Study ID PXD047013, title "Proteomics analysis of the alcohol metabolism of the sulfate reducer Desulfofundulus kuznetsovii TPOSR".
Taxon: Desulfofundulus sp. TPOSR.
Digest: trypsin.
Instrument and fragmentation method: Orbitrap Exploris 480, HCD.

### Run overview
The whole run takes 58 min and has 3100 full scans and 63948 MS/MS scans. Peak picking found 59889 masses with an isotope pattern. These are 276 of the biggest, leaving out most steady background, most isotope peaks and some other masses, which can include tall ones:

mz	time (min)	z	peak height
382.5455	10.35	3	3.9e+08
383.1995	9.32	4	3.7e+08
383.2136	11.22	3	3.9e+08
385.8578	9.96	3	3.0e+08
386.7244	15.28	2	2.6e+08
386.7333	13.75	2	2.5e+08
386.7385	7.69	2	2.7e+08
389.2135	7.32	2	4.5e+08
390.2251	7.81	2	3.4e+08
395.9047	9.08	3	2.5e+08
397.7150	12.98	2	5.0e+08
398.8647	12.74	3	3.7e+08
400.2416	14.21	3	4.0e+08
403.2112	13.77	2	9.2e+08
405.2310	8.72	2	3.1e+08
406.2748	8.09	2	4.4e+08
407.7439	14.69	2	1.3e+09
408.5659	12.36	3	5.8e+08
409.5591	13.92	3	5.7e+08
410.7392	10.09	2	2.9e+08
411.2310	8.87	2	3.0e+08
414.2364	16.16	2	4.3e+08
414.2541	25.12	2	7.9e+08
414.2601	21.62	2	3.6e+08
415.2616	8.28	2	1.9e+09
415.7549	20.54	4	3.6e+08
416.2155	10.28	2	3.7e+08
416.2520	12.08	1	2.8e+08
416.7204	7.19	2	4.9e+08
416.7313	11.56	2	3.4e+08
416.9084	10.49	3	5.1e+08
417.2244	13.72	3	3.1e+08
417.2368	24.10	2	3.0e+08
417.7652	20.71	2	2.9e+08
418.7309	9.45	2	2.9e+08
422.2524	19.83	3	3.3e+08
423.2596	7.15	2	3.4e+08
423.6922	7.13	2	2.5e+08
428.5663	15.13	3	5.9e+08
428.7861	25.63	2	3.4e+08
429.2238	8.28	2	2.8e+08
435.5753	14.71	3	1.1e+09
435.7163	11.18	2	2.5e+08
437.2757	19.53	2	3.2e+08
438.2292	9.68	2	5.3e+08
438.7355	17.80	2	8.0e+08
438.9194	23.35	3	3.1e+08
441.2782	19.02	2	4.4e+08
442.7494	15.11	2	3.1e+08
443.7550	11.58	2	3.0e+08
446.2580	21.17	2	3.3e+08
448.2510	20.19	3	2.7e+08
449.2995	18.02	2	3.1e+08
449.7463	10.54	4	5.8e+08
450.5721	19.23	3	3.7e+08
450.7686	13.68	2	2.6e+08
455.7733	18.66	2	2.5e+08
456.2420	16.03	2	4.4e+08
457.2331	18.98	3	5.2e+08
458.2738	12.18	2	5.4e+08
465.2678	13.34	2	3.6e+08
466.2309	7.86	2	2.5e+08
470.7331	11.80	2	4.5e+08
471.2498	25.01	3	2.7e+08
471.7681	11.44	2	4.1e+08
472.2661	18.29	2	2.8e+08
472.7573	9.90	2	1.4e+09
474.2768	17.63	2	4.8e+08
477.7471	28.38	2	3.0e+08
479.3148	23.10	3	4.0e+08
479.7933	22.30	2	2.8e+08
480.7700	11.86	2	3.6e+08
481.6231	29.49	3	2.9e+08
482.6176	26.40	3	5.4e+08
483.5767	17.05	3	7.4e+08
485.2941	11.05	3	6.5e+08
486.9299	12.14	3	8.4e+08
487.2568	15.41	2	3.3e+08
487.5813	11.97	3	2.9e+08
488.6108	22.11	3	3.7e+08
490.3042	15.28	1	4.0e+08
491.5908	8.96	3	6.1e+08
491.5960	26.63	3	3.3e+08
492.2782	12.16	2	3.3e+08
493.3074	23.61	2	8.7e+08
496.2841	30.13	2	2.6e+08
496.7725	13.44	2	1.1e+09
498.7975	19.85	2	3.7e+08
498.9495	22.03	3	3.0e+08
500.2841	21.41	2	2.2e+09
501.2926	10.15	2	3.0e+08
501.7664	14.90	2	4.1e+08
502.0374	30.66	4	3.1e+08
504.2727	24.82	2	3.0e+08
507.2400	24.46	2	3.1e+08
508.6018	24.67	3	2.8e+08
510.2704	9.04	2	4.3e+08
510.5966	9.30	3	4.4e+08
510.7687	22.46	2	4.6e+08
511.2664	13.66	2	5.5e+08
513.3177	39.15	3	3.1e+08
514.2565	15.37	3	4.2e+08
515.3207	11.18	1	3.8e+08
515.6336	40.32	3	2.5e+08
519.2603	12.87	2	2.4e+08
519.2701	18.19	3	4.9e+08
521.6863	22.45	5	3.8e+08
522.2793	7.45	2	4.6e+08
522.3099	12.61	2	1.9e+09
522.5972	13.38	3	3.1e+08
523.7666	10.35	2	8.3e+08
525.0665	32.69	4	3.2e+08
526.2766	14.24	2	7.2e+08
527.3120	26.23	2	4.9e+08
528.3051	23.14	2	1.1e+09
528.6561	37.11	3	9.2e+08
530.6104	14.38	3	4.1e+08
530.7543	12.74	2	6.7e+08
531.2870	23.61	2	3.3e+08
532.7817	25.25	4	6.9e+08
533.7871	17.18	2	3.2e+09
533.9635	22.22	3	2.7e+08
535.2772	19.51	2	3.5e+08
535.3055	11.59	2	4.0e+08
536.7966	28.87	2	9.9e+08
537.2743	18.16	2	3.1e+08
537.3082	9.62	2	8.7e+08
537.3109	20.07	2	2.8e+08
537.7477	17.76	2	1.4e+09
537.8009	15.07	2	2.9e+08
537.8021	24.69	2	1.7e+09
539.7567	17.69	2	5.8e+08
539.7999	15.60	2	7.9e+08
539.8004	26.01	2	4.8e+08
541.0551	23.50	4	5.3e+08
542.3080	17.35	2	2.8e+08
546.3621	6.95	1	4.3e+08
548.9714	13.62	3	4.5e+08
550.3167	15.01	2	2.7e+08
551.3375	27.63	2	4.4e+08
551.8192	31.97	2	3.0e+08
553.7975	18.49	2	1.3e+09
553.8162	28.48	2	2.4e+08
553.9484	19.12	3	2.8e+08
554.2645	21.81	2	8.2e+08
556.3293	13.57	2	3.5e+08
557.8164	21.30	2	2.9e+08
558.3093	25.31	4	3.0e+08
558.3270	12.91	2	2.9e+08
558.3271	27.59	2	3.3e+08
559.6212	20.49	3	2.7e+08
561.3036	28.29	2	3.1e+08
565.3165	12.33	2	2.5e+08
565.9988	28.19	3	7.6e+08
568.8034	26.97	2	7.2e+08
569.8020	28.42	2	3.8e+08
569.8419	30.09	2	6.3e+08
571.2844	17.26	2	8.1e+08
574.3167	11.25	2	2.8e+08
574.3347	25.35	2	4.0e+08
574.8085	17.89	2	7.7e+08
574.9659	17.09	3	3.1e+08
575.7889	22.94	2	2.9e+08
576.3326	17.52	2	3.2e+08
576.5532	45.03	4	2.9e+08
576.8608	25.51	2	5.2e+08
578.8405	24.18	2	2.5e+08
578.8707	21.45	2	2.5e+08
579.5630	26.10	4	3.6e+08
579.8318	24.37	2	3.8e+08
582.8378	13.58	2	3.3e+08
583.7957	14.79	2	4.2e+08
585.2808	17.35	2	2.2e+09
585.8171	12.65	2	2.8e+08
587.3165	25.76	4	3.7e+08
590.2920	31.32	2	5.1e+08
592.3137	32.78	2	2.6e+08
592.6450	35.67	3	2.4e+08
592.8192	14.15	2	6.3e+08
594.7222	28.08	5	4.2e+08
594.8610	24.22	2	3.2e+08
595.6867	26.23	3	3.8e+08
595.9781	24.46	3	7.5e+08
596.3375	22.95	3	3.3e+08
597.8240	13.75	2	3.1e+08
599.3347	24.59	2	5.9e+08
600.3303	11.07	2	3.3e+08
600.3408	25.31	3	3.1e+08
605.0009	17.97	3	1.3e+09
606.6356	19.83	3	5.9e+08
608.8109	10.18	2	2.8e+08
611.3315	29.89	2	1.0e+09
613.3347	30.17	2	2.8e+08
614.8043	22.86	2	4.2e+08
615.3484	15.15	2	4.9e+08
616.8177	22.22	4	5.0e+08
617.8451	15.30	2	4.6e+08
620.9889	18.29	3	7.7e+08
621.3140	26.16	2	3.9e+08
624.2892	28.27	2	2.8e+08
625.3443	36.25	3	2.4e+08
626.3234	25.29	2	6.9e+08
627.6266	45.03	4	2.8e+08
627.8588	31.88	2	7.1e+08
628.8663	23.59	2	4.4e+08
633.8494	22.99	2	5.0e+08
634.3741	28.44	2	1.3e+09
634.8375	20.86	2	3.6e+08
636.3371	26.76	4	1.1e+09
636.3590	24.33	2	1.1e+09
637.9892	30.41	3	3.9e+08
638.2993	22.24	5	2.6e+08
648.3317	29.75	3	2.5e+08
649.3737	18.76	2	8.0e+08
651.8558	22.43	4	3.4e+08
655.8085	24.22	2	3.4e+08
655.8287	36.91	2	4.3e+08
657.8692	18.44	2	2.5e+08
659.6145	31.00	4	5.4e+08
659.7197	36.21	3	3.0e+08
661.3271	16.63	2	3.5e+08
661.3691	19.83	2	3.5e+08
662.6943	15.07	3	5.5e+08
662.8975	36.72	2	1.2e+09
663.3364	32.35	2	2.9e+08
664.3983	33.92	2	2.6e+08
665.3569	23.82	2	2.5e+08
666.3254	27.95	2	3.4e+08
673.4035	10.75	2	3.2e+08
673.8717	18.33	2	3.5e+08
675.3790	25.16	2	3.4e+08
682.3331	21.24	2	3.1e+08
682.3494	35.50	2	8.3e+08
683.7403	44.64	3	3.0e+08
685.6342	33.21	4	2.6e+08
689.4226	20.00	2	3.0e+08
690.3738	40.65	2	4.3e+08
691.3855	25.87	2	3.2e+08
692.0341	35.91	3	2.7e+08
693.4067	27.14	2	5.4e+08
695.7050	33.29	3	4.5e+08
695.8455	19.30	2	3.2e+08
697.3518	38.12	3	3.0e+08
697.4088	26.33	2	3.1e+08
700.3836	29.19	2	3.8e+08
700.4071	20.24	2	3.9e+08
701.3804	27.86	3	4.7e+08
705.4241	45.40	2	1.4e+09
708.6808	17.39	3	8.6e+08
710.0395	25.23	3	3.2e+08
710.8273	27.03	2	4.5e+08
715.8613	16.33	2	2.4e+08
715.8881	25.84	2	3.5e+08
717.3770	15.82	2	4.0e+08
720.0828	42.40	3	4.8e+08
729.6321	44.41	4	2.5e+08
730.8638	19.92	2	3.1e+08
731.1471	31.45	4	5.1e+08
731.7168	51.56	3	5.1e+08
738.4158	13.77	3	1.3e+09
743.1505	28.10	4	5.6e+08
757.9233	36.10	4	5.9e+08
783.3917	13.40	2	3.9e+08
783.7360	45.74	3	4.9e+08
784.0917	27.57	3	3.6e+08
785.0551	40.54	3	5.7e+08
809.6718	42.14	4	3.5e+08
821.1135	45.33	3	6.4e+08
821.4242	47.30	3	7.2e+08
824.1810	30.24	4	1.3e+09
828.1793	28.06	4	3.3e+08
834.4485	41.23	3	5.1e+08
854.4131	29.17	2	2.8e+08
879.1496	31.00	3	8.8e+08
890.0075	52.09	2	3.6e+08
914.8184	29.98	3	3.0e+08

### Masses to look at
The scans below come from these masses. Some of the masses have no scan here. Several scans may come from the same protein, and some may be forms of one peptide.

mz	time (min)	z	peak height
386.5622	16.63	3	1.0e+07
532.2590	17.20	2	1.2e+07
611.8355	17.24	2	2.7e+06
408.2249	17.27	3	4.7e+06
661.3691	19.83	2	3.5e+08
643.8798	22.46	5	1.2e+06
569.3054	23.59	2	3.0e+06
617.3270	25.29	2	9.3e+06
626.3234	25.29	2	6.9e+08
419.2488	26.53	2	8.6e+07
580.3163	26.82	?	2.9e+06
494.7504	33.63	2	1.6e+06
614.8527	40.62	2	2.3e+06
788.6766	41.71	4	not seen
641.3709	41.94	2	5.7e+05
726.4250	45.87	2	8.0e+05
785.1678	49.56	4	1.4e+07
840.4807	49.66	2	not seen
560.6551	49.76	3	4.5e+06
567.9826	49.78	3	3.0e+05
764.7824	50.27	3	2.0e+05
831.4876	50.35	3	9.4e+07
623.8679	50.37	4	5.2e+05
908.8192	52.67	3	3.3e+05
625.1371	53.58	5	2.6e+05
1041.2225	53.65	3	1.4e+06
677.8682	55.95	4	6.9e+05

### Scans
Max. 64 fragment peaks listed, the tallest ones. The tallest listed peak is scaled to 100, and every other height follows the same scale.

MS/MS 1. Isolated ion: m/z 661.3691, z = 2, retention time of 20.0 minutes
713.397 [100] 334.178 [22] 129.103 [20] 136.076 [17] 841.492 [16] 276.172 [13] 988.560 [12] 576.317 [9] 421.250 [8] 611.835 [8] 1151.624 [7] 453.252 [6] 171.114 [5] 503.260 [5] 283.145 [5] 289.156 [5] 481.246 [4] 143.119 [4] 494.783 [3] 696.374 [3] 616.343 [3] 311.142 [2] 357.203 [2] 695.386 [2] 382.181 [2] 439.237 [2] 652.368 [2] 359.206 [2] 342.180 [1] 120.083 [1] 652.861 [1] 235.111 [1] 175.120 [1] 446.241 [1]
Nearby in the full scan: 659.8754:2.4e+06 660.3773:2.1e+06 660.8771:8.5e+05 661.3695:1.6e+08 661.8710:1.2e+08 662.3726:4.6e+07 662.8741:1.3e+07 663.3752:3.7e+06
Plausible peptides:
1) VAYFKPIGSPSR (99%)
Ion assignments: y_1 (175.120); y_3 (359.206); y_4 (446.241); y_5 (503.260); y_6 (616.343); y_7 (713.397); y_7^2+ (357.203); y_8 (841.492); y_8^2+ (421.250); y_9 (988.560); y_9^2+ (494.783); y_10 (1151.624); y_10^2+ (576.317); y_11^2+ (611.835); b_2 (171.114); b_3 (334.178); b_4 (481.246); y_3-NH3 (342.180); y_7-H2O (695.386); y_7-NH3 (696.374); a_2 (143.119); a_4 (453.252); precursor-H2O^2+ (652.368); precursor-NH3^2+ (652.861); internal FK (276.172); internal YF-CO (283.145); internal YF (311.142); internal YFK (439.237); immonium F (120.083); immonium Y (136.076)

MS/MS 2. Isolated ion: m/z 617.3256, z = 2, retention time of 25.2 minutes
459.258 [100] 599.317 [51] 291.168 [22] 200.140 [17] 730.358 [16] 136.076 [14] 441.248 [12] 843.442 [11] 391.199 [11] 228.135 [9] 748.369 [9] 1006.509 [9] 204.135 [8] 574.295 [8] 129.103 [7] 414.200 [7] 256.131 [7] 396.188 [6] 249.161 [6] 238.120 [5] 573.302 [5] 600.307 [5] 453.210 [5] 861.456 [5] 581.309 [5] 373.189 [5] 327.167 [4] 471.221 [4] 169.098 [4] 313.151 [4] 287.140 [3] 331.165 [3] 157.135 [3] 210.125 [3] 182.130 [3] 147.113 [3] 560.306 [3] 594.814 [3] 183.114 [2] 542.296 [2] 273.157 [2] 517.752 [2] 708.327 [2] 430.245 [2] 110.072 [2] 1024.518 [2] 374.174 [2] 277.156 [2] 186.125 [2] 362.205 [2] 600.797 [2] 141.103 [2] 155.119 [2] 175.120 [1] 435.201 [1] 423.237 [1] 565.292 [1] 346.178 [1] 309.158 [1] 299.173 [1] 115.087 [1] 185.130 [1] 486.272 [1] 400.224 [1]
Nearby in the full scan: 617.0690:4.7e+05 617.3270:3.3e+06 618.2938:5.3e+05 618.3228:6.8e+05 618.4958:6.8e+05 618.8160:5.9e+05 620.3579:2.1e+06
Plausible peptides: none found

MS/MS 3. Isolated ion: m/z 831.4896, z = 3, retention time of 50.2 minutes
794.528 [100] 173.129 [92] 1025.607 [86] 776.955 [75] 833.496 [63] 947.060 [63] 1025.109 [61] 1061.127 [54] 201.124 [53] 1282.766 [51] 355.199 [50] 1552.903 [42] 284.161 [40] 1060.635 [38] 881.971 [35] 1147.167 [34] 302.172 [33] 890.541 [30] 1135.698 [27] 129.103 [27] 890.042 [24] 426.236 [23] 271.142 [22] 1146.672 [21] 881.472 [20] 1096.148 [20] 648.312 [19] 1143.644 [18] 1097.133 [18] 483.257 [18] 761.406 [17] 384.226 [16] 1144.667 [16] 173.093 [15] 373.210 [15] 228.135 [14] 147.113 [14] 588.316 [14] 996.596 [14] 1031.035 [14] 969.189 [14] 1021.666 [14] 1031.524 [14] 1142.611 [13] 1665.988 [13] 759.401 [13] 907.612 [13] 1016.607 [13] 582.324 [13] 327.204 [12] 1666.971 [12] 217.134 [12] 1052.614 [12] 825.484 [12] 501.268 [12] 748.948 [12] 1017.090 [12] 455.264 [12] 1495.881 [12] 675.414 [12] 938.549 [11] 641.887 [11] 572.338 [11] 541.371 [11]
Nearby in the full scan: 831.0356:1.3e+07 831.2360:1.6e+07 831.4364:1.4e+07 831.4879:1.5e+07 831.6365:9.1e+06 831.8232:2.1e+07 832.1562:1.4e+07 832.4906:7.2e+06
Plausible peptides:
1) SLTAAGVNLLGNVFNNIPRPLLAK (99%)
Ion assignments: y_1 (147.113); y_5 (541.371); y_7 (794.528); y_8 (907.612); y_9 (1021.666); y_10 (1135.698); y_11 (1282.766); y_11^2+ (641.887); y_13 (1495.881); y_14 (1552.903); y_14^2+ (776.955); y_15 (1665.988); y_15^2+ (833.496); y_16^2+ (890.042); y_17^2+ (947.060); y_18^2+ (996.596); y_19^2+ (1025.109); y_20^2+ (1060.635); y_21^2+ (1096.148); y_22^2+ (1146.672); b_2 (201.124); b_3 (302.172); b_4 (373.210); b_6 (501.268); y_1-H2O (129.103); y_17-NH3^2+ (938.549); b_3-H2O (284.161); b_4-H2O (355.199); b_5-H2O (426.236); b_6-H2O (483.257); b_7-H2O (582.324); a_2 (173.129); precursor-H2O^3+ (825.484); internal TA (173.093); internal NL (228.135); internal GVN (271.142); internal VNL (327.204); internal GVNL (384.226); y_16^2+ isotope (890.541); y_19^2+ isotope (1025.607); y_22^2+ isotope (1147.167)

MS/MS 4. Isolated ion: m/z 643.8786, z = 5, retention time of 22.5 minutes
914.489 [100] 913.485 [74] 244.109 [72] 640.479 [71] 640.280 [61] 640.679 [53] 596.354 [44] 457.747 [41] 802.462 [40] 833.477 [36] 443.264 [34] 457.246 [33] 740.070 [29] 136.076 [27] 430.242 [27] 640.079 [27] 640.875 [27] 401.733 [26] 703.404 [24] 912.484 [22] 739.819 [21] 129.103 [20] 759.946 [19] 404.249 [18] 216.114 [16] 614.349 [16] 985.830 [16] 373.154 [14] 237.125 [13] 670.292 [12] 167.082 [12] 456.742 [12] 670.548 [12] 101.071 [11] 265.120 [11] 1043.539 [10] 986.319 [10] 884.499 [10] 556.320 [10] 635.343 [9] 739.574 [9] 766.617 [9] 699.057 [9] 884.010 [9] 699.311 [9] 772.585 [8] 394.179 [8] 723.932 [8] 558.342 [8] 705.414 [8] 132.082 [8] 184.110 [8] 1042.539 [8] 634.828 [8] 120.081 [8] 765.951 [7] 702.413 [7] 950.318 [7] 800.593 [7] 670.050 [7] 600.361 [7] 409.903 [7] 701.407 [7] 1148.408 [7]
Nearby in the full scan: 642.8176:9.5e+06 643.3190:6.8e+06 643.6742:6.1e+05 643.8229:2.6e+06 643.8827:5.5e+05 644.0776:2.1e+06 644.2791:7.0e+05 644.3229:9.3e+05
Plausible peptides: no confident match

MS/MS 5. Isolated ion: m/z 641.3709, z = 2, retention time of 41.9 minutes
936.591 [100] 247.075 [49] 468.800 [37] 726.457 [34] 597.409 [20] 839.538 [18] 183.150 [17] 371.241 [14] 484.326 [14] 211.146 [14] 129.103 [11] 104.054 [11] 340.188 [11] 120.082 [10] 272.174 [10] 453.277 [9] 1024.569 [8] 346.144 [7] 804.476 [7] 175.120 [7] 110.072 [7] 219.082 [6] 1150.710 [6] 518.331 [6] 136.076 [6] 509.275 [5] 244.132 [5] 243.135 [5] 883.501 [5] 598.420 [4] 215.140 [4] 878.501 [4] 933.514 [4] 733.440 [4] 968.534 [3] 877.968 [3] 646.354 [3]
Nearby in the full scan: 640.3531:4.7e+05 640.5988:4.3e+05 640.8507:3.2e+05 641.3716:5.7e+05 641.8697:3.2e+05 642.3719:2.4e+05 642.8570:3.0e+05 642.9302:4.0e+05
Plausible peptides:
1) MDVPLELIVPR (99%)
Ion assignments: y_1 (175.120); y_2 (272.174); y_3 (371.241); y_4 (484.326); y_5 (597.409); y_6 (726.457); y_7 (839.538); y_8 (936.591); y_8^2+ (468.800); y_9^2+ (518.331); b_2 (247.075); b_3 (346.144); a_2 (219.082); internal PL-CO (183.150); internal PL (211.146); internal LE-CO (215.140); internal LE (243.135); internal PLE (340.188); immonium M (104.054)

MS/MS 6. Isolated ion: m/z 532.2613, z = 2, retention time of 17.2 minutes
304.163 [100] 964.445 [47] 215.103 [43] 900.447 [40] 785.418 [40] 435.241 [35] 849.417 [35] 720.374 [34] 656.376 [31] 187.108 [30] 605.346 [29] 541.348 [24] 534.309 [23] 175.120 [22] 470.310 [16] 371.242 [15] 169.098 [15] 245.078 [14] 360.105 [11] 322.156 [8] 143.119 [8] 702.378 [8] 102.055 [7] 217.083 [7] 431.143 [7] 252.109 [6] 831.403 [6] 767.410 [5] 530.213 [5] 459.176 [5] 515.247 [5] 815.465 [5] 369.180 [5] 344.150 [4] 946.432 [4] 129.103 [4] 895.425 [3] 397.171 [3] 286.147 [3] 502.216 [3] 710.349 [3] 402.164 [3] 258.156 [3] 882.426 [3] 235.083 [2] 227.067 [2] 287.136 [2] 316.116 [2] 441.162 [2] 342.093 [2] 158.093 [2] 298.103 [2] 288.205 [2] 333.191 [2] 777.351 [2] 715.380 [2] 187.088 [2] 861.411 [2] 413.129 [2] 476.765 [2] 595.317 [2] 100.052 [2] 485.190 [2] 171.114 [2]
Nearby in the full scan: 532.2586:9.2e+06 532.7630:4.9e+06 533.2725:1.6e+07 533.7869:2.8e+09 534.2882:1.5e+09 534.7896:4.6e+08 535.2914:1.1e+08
Plausible peptides: no peptide assigned

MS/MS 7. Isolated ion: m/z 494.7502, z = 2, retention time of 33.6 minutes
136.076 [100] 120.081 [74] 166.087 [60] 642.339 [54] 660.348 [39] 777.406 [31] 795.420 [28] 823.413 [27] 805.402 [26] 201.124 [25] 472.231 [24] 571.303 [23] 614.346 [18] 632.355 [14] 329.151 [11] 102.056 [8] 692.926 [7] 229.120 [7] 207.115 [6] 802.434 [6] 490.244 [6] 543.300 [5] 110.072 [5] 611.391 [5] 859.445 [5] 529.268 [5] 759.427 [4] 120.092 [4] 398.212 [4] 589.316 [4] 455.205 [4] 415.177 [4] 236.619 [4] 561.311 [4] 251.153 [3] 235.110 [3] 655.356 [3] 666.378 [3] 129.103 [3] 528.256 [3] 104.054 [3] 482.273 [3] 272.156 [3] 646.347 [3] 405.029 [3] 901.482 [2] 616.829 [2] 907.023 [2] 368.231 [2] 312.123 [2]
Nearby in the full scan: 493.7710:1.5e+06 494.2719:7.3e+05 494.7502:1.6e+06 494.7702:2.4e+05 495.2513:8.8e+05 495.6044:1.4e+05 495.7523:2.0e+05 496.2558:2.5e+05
Plausible peptides:
1) EGFRVAYF (99%)
Ion assignments: y_1 (166.087); y_2 (329.151); y_5 (655.356); y_6 (802.434); y_7 (859.445); b_4 (490.244); b_5 (589.316); b_6 (660.348); b_7 (823.413); b_4-H2O (472.231); b_4-H2O^2+ (236.619); b_5-H2O (571.303); b_6-H2O (642.339); b_7-H2O (805.402); a_1 (102.056); a_6 (632.355); a_7 (795.420); internal AY-CO (207.115); internal AY (235.110); immonium F (120.081); immonium Y (136.076)

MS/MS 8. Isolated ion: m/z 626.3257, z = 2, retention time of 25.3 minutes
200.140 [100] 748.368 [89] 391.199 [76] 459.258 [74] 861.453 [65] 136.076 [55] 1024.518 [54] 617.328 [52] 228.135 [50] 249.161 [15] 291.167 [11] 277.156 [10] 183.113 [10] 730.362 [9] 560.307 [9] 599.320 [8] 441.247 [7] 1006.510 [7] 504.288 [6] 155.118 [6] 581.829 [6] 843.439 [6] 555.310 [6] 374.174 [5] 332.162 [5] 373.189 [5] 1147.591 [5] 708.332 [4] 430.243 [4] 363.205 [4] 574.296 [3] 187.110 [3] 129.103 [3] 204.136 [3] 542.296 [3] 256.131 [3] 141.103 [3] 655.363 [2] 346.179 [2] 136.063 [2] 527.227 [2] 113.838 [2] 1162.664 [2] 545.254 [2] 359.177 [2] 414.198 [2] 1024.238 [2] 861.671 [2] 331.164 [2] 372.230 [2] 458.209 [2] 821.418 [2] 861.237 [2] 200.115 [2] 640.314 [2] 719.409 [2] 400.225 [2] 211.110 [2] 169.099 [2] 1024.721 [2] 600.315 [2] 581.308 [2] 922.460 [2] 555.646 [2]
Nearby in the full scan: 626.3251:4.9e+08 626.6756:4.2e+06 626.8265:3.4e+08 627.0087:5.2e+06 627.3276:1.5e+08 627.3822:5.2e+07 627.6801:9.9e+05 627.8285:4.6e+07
Plausible peptides:
1) NLYIMGTPASGK (99%)
Ion assignments: y_2 (204.136); y_3 (291.167); y_5 (459.258); y_6 (560.307); y_7 (617.328); y_8 (748.368); y_9 (861.453); y_10 (1024.518); b_2 (228.135); b_3 (391.199); b_4 (504.288); y_1-H2O (129.103); y_2-NH3 (187.110); y_5-H2O (441.247); y_6-H2O (542.296); y_7-H2O (599.320); y_8-H2O (730.362); y_9-H2O (843.439); y_10-H2O (1006.510); b_2-NH3 (211.110); b_3-H2O (373.189); b_3-NH3 (374.174); a_2 (200.140); a_3 (363.205); internal PA-CO (141.103); internal PA (169.099); internal LY-CO (249.161); internal GTP (256.131); internal LY (277.156); immonium Y (136.076)
Apparently also in the isolation window: ESLTIYDPASR (2+), giving y_4 (430.243); y_6 (708.332); y_7 (821.418); y_8 (922.460)

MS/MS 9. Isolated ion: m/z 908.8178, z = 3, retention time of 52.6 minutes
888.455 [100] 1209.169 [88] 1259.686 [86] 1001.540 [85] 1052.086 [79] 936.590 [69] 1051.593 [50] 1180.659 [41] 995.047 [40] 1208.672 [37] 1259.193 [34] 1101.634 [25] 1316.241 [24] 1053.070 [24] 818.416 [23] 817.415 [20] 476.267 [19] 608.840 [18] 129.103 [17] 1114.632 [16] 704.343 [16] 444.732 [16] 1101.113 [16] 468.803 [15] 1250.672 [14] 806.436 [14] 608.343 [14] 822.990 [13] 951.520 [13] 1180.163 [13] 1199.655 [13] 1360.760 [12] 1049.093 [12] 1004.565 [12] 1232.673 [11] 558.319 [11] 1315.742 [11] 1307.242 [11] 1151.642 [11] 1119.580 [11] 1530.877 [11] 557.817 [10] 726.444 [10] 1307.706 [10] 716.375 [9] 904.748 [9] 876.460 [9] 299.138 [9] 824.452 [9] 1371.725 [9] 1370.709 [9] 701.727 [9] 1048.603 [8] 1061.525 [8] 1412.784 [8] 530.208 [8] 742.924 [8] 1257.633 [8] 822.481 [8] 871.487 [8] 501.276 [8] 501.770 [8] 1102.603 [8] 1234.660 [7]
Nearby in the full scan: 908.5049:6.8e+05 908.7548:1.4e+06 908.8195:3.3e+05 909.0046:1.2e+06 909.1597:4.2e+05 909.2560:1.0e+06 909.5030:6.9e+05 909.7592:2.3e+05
Plausible peptides: unknown

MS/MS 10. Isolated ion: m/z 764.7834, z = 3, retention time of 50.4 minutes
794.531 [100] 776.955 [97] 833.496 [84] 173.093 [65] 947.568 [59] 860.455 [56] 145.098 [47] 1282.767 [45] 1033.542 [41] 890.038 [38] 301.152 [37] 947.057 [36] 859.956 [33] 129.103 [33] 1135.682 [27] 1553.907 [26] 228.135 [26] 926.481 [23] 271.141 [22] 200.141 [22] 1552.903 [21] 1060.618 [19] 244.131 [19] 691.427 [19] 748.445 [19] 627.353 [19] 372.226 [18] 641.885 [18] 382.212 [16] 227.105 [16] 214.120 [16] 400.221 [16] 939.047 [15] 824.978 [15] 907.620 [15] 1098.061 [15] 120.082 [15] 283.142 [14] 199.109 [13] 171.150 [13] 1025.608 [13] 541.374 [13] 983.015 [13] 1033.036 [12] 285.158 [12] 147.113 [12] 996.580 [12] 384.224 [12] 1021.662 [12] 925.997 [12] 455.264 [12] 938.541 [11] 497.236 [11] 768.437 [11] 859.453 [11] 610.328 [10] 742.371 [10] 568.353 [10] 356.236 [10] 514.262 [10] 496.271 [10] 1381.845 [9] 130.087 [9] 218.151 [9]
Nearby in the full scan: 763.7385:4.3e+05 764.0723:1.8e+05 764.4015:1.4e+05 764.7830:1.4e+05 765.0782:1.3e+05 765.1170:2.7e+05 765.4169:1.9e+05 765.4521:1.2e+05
Against scan 3, this peptide measures about 200.12 Da lighter. Shared peaks include that scan's y_11, y_11^2+, y_14, y_14^2+, y_15^2+, y_16^2+, y_17^2+ and y_20^2+. Moved by the same mass: that scan's b_4 to 173.093 (b_2 here), b_6 to 301.152 (b_4 here).
Plausible peptides:
1) TAAGVNLLGNVFNNIPRPLLAK (99%)
Ion assignments: y_1 (147.113); y_2 (218.151); y_5 (541.374); y_7 (794.531); y_8 (907.620); y_9 (1021.662); y_10^2+ (568.353); y_11 (1282.767); y_11^2+ (641.885); y_12 (1381.845); y_12^2+ (691.427); y_13^2+ (748.445); y_14 (1552.903); y_14^2+ (776.955); y_15^2+ (833.496); y_16^2+ (890.038); y_17^2+ (947.057); y_20^2+ (1060.618); b_2 (173.093); b_3 (244.131); b_4 (301.152); b_5 (400.221); b_6 (514.262); b_7 (627.353); y_1-H2O (129.103); y_1-NH3 (130.087); y_2-H2O (200.141); y_14-NH3^2+ (768.437); y_15-NH3^2+ (824.978); y_17-NH3^2+ (938.541); b_4-H2O (283.142); b_5-H2O (382.212); b_6-NH3 (497.236); b_7-NH3 (610.328); a_2 (145.098); a_5 (372.226); internal VN (214.120); internal NL (228.135); internal GVN (271.141); internal LGN (285.158); internal GVNL (384.224); immonium F (120.082); y_17-NH3^2+ isotope (939.047); y_14 isotope (1553.907)

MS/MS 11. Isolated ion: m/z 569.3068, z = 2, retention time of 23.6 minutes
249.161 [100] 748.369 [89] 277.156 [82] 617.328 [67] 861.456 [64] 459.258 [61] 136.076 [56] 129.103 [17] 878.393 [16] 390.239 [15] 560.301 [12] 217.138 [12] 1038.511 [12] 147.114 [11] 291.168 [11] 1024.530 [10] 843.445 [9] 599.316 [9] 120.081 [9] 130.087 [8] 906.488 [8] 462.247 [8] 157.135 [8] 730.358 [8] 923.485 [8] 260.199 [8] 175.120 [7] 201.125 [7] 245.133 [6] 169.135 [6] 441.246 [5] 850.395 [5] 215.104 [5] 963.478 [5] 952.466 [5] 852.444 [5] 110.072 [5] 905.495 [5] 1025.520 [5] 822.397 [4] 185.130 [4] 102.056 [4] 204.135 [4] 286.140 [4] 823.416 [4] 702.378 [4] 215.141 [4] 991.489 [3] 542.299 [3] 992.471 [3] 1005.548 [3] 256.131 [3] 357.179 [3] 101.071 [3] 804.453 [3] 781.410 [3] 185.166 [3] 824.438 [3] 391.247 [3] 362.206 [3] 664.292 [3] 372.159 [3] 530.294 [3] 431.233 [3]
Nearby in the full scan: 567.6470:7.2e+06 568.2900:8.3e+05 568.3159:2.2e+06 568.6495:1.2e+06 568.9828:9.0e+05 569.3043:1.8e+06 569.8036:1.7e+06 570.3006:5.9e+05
Relative to scan 8, the neutral mass is about 114.04 Da lighter. The peaks in common include that scan's y_2, y_3, y_5, y_6, y_7, y_8, y_9 and y_10. Moved by the same mass: scan 8's b_3 to 277.156 (b_2 here).
Plausible peptides:
1) LYIMGTPASGK (99%)
Ion assignments: y_1 (147.114); y_2 (204.135); y_3 (291.168); y_4 (362.206); y_5 (459.258); y_6 (560.301); y_7 (617.328); y_8 (748.369); y_9 (861.456); y_9^2+ (431.233); y_10 (1024.530); b_2 (277.156); b_3 (390.239); b_10 (991.489); y_1-H2O (129.103); y_1-NH3 (130.087); y_5-H2O (441.246); y_6-H2O (542.299); y_7-H2O (599.316); y_8-H2O (730.358); y_9-H2O (843.445); a_2 (249.161); internal IM-CO (217.138); internal IM (245.133); internal GTP (256.131); internal TPAS (357.179); immonium Y (136.076)

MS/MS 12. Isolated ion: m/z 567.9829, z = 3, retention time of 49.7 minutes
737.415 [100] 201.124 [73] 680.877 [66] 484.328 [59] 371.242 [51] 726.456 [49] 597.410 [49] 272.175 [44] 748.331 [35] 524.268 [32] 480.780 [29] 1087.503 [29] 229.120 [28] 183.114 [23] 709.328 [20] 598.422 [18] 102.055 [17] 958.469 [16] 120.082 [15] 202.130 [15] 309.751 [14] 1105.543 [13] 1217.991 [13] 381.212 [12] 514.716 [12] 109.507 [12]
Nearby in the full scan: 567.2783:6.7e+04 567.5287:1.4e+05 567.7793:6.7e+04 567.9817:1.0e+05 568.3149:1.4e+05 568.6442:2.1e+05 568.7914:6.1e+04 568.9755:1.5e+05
Relative to scan 5, this peptide measures about 420.20 Da heavier. Recurring here: that scan's y_2, y_3, y_4, y_5 and y_6.
Plausible peptides:
1) EVLGMDVPLELIVPR + a sodium ion in place of a proton (+21.982 Da) (site open) (90%)
Ion assignments: y_2 (272.175); y_3 (371.242); y_4 (484.328); y_5 (597.410); y_6 (726.456); y_12^2+ (680.877); y_13^2+ (737.415); b_2 (229.120); b_4-H2O (381.212); b_7-H2O (748.331); b_9-H2O (958.469); a_1 (102.055); a_2 (201.124)

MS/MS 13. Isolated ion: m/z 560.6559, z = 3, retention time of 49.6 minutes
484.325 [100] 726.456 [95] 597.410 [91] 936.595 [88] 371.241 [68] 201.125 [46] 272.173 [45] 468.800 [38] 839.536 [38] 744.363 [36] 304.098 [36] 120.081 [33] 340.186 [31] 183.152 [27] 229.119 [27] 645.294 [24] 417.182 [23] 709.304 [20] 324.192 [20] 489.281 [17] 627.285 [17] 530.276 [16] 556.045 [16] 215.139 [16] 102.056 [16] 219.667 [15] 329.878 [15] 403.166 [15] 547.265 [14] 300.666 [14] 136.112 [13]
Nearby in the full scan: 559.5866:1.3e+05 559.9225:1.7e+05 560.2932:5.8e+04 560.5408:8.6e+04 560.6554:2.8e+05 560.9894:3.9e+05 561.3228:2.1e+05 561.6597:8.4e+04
Against scan 12, the neutral mass is about 21.98 Da lighter. Recurring here: scan 12's b_2, y_2, y_3, y_4, y_5 and y_6.
Plausible peptides:
1) EVLGMDVPLELIVPR (99%)
Ion assignments: y_2 (272.173); y_3 (371.241); y_4 (484.325); y_5 (597.410); y_6 (726.456); y_7 (839.536); y_8 (936.595); y_8^2+ (468.800); b_2 (229.119); b_6 (645.294); b_7 (744.363); b_3-H2O (324.192); b_6-H2O (627.285); a_1 (102.056); a_2 (201.125); internal GMD (304.098); internal PLE (340.186); internal GMDV (403.166); internal LGMD (417.182)

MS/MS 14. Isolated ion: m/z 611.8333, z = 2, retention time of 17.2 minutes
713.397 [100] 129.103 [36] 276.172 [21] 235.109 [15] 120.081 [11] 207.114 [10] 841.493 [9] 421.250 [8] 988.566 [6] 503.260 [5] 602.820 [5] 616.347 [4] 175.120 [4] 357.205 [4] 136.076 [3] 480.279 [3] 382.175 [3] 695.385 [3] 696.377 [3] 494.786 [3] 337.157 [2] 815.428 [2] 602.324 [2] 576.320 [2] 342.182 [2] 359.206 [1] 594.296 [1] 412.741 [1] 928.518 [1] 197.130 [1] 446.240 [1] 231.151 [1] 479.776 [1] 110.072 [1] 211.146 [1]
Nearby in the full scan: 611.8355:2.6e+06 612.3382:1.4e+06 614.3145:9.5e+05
Relative to scan 1, this peptide measures about 99.07 Da lighter. Shared peaks include that scan's y_6, y_7, y_7^2+, y_8, y_8^2+, y_9, y_9^2+ and y_10^2+. Shifted by that mass: that scan's b_3 to 235.109 (b_2 here), b_4 to 382.175 (b_3 here).
Plausible peptides:
1) AYFKPIGSPSR (99%)
Ion assignments: y_1 (175.120); y_3 (359.206); y_4 (446.240); y_5 (503.260); y_6 (616.347); y_7 (713.397); y_7^2+ (357.205); y_8 (841.493); y_8^2+ (421.250); y_9 (988.566); y_9^2+ (494.786); y_10^2+ (576.320); b_2 (235.109); b_3 (382.175); y_3-NH3 (342.182); y_7-H2O (695.385); y_7-NH3 (696.377); y_8-NH3^2+ (412.741); a_2 (207.114); internal PI (211.146); internal FK (276.172); immonium F (120.081); immonium Y (136.076)

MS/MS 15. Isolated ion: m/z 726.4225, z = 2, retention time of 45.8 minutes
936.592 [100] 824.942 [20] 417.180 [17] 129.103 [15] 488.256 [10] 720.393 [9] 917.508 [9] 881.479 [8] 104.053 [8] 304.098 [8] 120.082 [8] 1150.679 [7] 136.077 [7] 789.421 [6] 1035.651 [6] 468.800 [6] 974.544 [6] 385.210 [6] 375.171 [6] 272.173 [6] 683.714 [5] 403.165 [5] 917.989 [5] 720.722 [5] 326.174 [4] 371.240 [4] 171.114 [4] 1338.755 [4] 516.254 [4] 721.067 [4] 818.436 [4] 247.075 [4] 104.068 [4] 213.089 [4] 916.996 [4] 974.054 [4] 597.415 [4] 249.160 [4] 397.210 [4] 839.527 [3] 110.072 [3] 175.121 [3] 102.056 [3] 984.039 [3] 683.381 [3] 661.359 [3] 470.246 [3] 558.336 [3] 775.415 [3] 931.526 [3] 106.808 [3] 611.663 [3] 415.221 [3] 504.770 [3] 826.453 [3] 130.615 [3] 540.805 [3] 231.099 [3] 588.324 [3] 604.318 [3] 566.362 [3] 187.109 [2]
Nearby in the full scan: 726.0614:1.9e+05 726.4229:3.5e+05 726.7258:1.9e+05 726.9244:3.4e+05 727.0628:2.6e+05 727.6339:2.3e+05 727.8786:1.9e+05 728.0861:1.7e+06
Relative to scan 5, the neutral mass is about 170.10 Da heavier. The peaks in common include scan 5's y_1, y_2, y_3, y_5, y_7, y_8 and y_8^2+. Moved by the same mass: that scan's b_2 to 417.180 (b_4 here), b_3 to 516.254 (b_5 here).
Plausible peptides:
1) LGMDVPLELIVPR (99%)
Ion assignments: y_1 (175.121); y_2 (272.173); y_3 (371.240); y_5 (597.415); y_7 (839.527); y_8 (936.592); y_8^2+ (468.800); y_9 (1035.651); y_10 (1150.679); y_12 (1338.755); b_2 (171.114); b_4 (417.180); b_5 (516.254); y_12-NH3^2+ (661.359); a_5 (488.256); internal MD (247.075); internal GMD (304.098); internal GMDV (403.165); internal PLELI (566.362); immonium E (102.056); immonium M (104.053)

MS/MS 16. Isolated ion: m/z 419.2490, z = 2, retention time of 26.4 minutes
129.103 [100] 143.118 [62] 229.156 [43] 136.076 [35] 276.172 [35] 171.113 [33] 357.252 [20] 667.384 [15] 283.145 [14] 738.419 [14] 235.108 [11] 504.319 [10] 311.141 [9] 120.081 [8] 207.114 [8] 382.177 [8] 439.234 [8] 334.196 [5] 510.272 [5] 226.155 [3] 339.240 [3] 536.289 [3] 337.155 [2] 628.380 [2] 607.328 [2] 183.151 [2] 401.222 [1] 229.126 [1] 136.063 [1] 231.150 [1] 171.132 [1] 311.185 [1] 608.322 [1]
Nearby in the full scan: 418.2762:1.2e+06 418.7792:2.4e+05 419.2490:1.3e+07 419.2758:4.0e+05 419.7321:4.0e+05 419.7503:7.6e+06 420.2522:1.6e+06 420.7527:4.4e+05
Compared with scan 1, the neutral mass is about 484.24 Da lighter. Recurring here: that scan's b_2. Shifted by that mass, divided by the ion's charge: scan 1's y_7 to 229.156 (y_2 here), y_8 to 357.252 (y_3 here), y_9 to 504.319 (y_4 here), y_10 to 667.384 (y_5 here), y_10^2+ to 334.196 (y_5^2+ here).
Plausible peptides:
1) VAYFKPI (99%)
Ion assignments: y_2 (229.156); y_3 (357.252); y_4 (504.319); y_5 (667.384); y_5^2+ (334.196); y_6 (738.419); b_2 (171.113); y_3-H2O (339.240); a_2 (143.118); internal AY-CO (207.114); internal KP (226.155); internal AY (235.108); internal FK (276.172); internal YF-CO (283.145); internal YF (311.141); internal AYF (382.177); internal YFK (439.234); internal AYFK (510.272); internal YFKP (536.289); immonium F (120.081); immonium Y (136.076)

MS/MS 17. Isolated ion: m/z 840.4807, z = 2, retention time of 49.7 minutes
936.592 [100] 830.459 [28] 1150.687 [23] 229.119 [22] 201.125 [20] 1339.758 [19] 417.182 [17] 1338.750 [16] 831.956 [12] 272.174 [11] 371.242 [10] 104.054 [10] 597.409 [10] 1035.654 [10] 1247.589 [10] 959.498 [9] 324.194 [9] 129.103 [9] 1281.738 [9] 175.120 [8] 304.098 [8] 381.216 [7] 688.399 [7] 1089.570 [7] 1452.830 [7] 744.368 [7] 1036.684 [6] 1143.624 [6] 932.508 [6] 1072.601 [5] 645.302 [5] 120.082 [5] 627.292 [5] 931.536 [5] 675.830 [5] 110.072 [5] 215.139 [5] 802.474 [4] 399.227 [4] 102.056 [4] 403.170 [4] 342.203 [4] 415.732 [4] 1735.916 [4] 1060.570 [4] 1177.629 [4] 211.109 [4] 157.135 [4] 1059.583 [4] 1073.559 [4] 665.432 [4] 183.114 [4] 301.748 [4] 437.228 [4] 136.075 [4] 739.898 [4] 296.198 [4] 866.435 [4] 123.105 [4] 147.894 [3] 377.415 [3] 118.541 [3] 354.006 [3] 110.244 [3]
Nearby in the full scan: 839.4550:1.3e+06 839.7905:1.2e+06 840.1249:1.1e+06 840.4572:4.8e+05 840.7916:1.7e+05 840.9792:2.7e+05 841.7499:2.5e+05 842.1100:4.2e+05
The same neutral mass as scan 13, in a different charge state and at about the same time. The peaks in common include scan 13's b_2, b_6, b_7, y_2, y_3, y_5 and y_8.
Plausible peptides:
1) EVLGMDVPLELIVPR (99%)
Ion assignments: y_1 (175.120); y_2 (272.174); y_3 (371.242); y_5 (597.409); y_8 (936.592); y_9 (1035.654); y_10 (1150.687); y_11 (1281.738); y_12 (1338.750); b_2 (229.119); b_3 (342.203); b_4 (399.227); b_6 (645.302); b_7 (744.368); b_2-H2O (211.109); b_3-H2O (324.194); b_4-H2O (381.216); b_6-H2O (627.292); a_1 (102.056); a_2 (201.125); precursor-NH3^2+ (831.956); internal GMD (304.098); internal LGMD (417.182); immonium M (104.054); y_12 isotope (1339.758)

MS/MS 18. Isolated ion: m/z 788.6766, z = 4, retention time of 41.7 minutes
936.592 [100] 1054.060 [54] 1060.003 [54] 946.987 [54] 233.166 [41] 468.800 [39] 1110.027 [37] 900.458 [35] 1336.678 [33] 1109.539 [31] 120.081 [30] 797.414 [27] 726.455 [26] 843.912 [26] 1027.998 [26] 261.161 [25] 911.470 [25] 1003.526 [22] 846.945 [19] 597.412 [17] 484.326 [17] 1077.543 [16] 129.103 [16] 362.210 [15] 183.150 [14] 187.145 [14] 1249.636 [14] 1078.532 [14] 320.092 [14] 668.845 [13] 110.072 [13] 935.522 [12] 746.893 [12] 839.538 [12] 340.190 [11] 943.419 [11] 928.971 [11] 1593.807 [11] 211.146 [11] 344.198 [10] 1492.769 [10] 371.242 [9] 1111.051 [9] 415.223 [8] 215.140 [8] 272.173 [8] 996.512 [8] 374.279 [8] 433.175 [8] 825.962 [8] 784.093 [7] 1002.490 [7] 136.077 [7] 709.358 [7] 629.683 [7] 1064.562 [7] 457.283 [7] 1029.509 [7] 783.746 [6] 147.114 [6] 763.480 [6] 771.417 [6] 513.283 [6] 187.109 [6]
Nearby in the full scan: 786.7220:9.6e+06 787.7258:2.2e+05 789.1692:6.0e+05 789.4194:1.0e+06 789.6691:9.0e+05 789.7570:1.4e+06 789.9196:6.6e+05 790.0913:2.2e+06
Plausible peptides: unassigned

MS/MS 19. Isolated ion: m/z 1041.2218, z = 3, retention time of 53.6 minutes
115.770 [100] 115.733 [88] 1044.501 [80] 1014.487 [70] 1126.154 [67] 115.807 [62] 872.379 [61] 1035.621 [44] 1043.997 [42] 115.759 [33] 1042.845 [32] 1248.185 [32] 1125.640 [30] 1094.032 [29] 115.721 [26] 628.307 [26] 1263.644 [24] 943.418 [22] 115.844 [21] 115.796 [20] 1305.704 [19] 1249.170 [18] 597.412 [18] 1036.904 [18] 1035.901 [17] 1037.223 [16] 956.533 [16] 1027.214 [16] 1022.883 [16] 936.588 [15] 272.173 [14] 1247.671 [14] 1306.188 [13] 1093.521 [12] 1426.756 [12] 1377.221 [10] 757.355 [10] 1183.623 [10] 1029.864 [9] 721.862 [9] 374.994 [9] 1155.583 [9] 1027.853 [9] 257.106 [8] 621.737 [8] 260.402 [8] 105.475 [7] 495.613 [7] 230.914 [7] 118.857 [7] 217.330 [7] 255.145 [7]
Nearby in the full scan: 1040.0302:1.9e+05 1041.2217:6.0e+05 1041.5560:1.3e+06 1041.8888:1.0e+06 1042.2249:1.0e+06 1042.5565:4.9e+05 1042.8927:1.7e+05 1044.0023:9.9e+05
Plausible peptides: unknown

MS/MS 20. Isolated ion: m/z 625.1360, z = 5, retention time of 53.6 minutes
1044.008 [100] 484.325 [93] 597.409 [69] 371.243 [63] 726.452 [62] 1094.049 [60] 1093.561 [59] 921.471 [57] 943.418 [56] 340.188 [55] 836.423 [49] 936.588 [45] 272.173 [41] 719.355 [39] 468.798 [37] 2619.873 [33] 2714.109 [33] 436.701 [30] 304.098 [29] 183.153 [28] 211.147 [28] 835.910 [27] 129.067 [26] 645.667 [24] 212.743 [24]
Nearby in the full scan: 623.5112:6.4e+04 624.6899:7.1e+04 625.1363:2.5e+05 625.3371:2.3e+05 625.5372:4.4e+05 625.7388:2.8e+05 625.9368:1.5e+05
Plausible peptides:
1) GAERVD[Methyl]DDAVLMREVLGMDVPLELIVPR (10%)
2) GAERVDD[Methyl]DAVLMREVLGMDVPLELIVPR (10%)
3) GAERVDDD[Methyl]AVLMREVLGMDVPLELIVPR (10%)
Ion assignments (best match): y_2 (272.173); y_3 (371.243); y_4 (484.325); y_5 (597.409); y_6 (726.452); y_8 (936.588); y_8^2+ (468.798); b_2 (129.067); b_9 (943.418); b_15^2+ (835.910); b_19^2+ (1044.008); internal PL (211.147); internal GMD (304.098); internal PLE (340.188)

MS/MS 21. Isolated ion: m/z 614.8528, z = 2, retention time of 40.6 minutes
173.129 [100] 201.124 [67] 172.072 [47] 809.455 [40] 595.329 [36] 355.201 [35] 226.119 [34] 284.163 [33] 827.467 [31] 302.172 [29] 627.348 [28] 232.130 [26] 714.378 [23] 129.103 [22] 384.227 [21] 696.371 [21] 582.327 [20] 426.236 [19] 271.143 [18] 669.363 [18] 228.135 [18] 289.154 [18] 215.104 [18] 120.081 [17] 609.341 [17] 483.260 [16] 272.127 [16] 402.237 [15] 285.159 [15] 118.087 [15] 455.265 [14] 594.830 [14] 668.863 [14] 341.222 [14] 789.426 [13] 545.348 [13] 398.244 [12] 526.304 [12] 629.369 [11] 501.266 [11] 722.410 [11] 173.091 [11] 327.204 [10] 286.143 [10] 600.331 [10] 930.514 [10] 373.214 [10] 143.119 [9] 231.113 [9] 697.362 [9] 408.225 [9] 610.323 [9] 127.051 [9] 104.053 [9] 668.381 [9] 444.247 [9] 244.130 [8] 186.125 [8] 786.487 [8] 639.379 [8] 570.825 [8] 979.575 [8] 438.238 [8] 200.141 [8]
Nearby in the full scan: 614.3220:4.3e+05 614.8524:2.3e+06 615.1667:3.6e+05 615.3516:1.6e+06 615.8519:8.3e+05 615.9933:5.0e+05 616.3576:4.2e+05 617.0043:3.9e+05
Against scan 3, the neutral mass is about 1263.76 Da lighter. The peaks in common include scan 3's b_2, b_3, b_4 and b_6. Moved by the same mass: scan 3's y_13 to 232.130 (y_2 here), y_14 to 289.154 (y_3 here), y_15 to 402.237 (y_4 here).
Plausible peptides:
1) SLTAAGVNLLGNV (99%)
Ion assignments: y_1 (118.087); y_2 (232.130); y_3 (289.154); y_4 (402.237); y_6 (629.369); b_2 (201.124); b_3 (302.172); b_4 (373.214); b_5 (444.247); b_6 (501.266); b_7 (600.331); b_8 (714.378); b_9 (827.467); y_2-NH3 (215.104); y_3-H2O (271.143); y_3-NH3 (272.127); y_4-H2O (384.227); b_3-H2O (284.163); b_4-H2O (355.201); b_5-H2O (426.236); b_6-H2O (483.260); b_7-H2O (582.327); b_8-H2O (696.371); b_8-NH3 (697.362); b_9-H2O (809.455); b_11-H2O (979.575); a_2 (173.129); internal GN (172.072); internal TA (173.091); internal NL-CO (200.141); internal TAA-H2O (226.119); internal NL (228.135); internal TAA (244.130); internal LGN (285.159); internal VNL (327.204); internal NLL (341.222); internal NLLG (398.244)

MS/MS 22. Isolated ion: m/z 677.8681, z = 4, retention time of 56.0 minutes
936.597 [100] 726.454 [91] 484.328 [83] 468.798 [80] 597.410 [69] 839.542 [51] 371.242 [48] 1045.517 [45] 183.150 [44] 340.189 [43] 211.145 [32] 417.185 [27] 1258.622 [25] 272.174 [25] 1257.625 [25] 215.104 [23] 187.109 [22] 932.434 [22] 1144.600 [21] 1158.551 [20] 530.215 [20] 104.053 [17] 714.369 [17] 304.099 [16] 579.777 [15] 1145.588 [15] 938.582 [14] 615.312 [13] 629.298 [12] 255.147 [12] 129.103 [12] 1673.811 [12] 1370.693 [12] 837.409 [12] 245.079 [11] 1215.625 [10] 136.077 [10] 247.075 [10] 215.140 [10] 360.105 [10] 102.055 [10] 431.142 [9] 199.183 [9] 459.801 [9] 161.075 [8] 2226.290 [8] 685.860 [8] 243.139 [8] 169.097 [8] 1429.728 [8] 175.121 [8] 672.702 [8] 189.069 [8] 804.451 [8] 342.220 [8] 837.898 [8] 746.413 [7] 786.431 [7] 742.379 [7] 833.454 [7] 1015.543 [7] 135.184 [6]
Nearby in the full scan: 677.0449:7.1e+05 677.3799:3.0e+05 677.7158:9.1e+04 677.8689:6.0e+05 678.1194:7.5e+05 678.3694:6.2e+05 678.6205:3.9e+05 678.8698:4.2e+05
Plausible peptides: not identified

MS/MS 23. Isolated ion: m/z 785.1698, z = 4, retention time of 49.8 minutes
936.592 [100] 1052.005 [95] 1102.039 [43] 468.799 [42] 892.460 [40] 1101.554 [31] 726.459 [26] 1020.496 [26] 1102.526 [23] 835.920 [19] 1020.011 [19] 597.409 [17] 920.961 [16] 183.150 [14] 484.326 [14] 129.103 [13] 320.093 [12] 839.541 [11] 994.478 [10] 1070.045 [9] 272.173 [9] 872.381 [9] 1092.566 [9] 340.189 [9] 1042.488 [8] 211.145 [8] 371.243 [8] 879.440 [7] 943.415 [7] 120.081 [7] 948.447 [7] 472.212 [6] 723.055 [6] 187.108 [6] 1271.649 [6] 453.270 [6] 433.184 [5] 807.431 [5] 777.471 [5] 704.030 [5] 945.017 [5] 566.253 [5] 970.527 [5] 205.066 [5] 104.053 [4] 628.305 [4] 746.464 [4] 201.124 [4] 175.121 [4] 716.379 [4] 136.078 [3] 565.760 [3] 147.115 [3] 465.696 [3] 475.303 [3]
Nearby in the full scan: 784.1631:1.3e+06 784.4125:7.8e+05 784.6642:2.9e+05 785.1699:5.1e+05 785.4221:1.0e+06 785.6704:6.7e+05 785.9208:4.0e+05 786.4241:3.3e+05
Plausible peptides: unidentified

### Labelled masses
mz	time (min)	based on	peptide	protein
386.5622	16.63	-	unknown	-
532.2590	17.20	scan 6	unknown	-
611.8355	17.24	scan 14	AYFKPIGSPSR	DRTGG domain-containing protein (A0A1M6EMC6)
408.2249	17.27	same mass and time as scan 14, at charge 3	AYFKPIGSPSR	DRTGG domain-containing protein (A0A1M6EMC6)
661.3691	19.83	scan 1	VAYFKPIGSPSR	DRTGG domain-containing protein (A0A1M6EMC6)
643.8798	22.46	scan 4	unknown	-
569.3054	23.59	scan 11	LYIMGTPASGK	DRTGG domain-containing protein (A0A1M6EMC6)
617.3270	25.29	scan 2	unknown	-
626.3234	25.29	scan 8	NLYIMGTPASGK	DRTGG domain-containing protein (A0A1M6EMC6)
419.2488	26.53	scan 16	VAYFKPI	DRTGG domain-containing protein (A0A1M6EMC6)
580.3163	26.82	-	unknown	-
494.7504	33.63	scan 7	EGFRVAYF	DRTGG domain-containing protein (A0A1M6EMC6)
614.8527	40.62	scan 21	SLTAAGVNLLGNV	DRTGG domain-containing protein (A0A1M6EMC6)
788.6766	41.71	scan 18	unknown	-
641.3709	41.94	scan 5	MDVPLELIVPR	DRTGG domain-containing protein (A0A1M6EMC6)
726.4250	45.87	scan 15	LGMDVPLELIVPR	DRTGG domain-containing protein (A0A1M6EMC6)
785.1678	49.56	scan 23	unknown	-
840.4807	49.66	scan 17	EVLGMDVPLELIVPR	DRTGG domain-containing protein (A0A1M6EMC6)
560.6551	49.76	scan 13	EVLGMDVPLELIVPR	DRTGG domain-containing protein (A0A1M6EMC6)
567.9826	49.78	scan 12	EVLGMDVPLELIVPR with a sodium ion in place of a proton (+21.982 Da) (unlocalised)	DRTGG domain-containing protein (A0A1M6EMC6)
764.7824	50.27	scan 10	TAAGVNLLGNVFNNIPRPLLAK	DRTGG domain-containing protein (A0A1M6EMC6)
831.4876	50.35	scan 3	SLTAAGVNLLGNVFNNIPRPLLAK	DRTGG domain-containing protein (A0A1M6EMC6)
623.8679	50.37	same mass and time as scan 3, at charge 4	SLTAAGVNLLGNVFNNIPRPLLAK	DRTGG domain-containing protein (A0A1M6EMC6)
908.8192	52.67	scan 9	unknown	-
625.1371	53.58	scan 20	GAERVD[Methyl]DDAVLMREVLGMDVPLELIVPR (only a guess)	DRTGG domain-containing protein (A0A1M6EMC6), if the peptide is right
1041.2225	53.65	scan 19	unknown	-
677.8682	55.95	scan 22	unknown	-

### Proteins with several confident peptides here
- Scans 1, 3, 5, 7, 8, 10, 11, 12, 13, 14, 15, 16, 17 and 21: 12 peptides of DRTGG domain-containing protein (SAMN02745219_01242, A0A1M6EMC6, Desulfofundulus thermosubterraneus). These scans cover residues 3-14, 28-43, 57-71 and 154-177 of its 349 residues. Scan 20 may belong here too.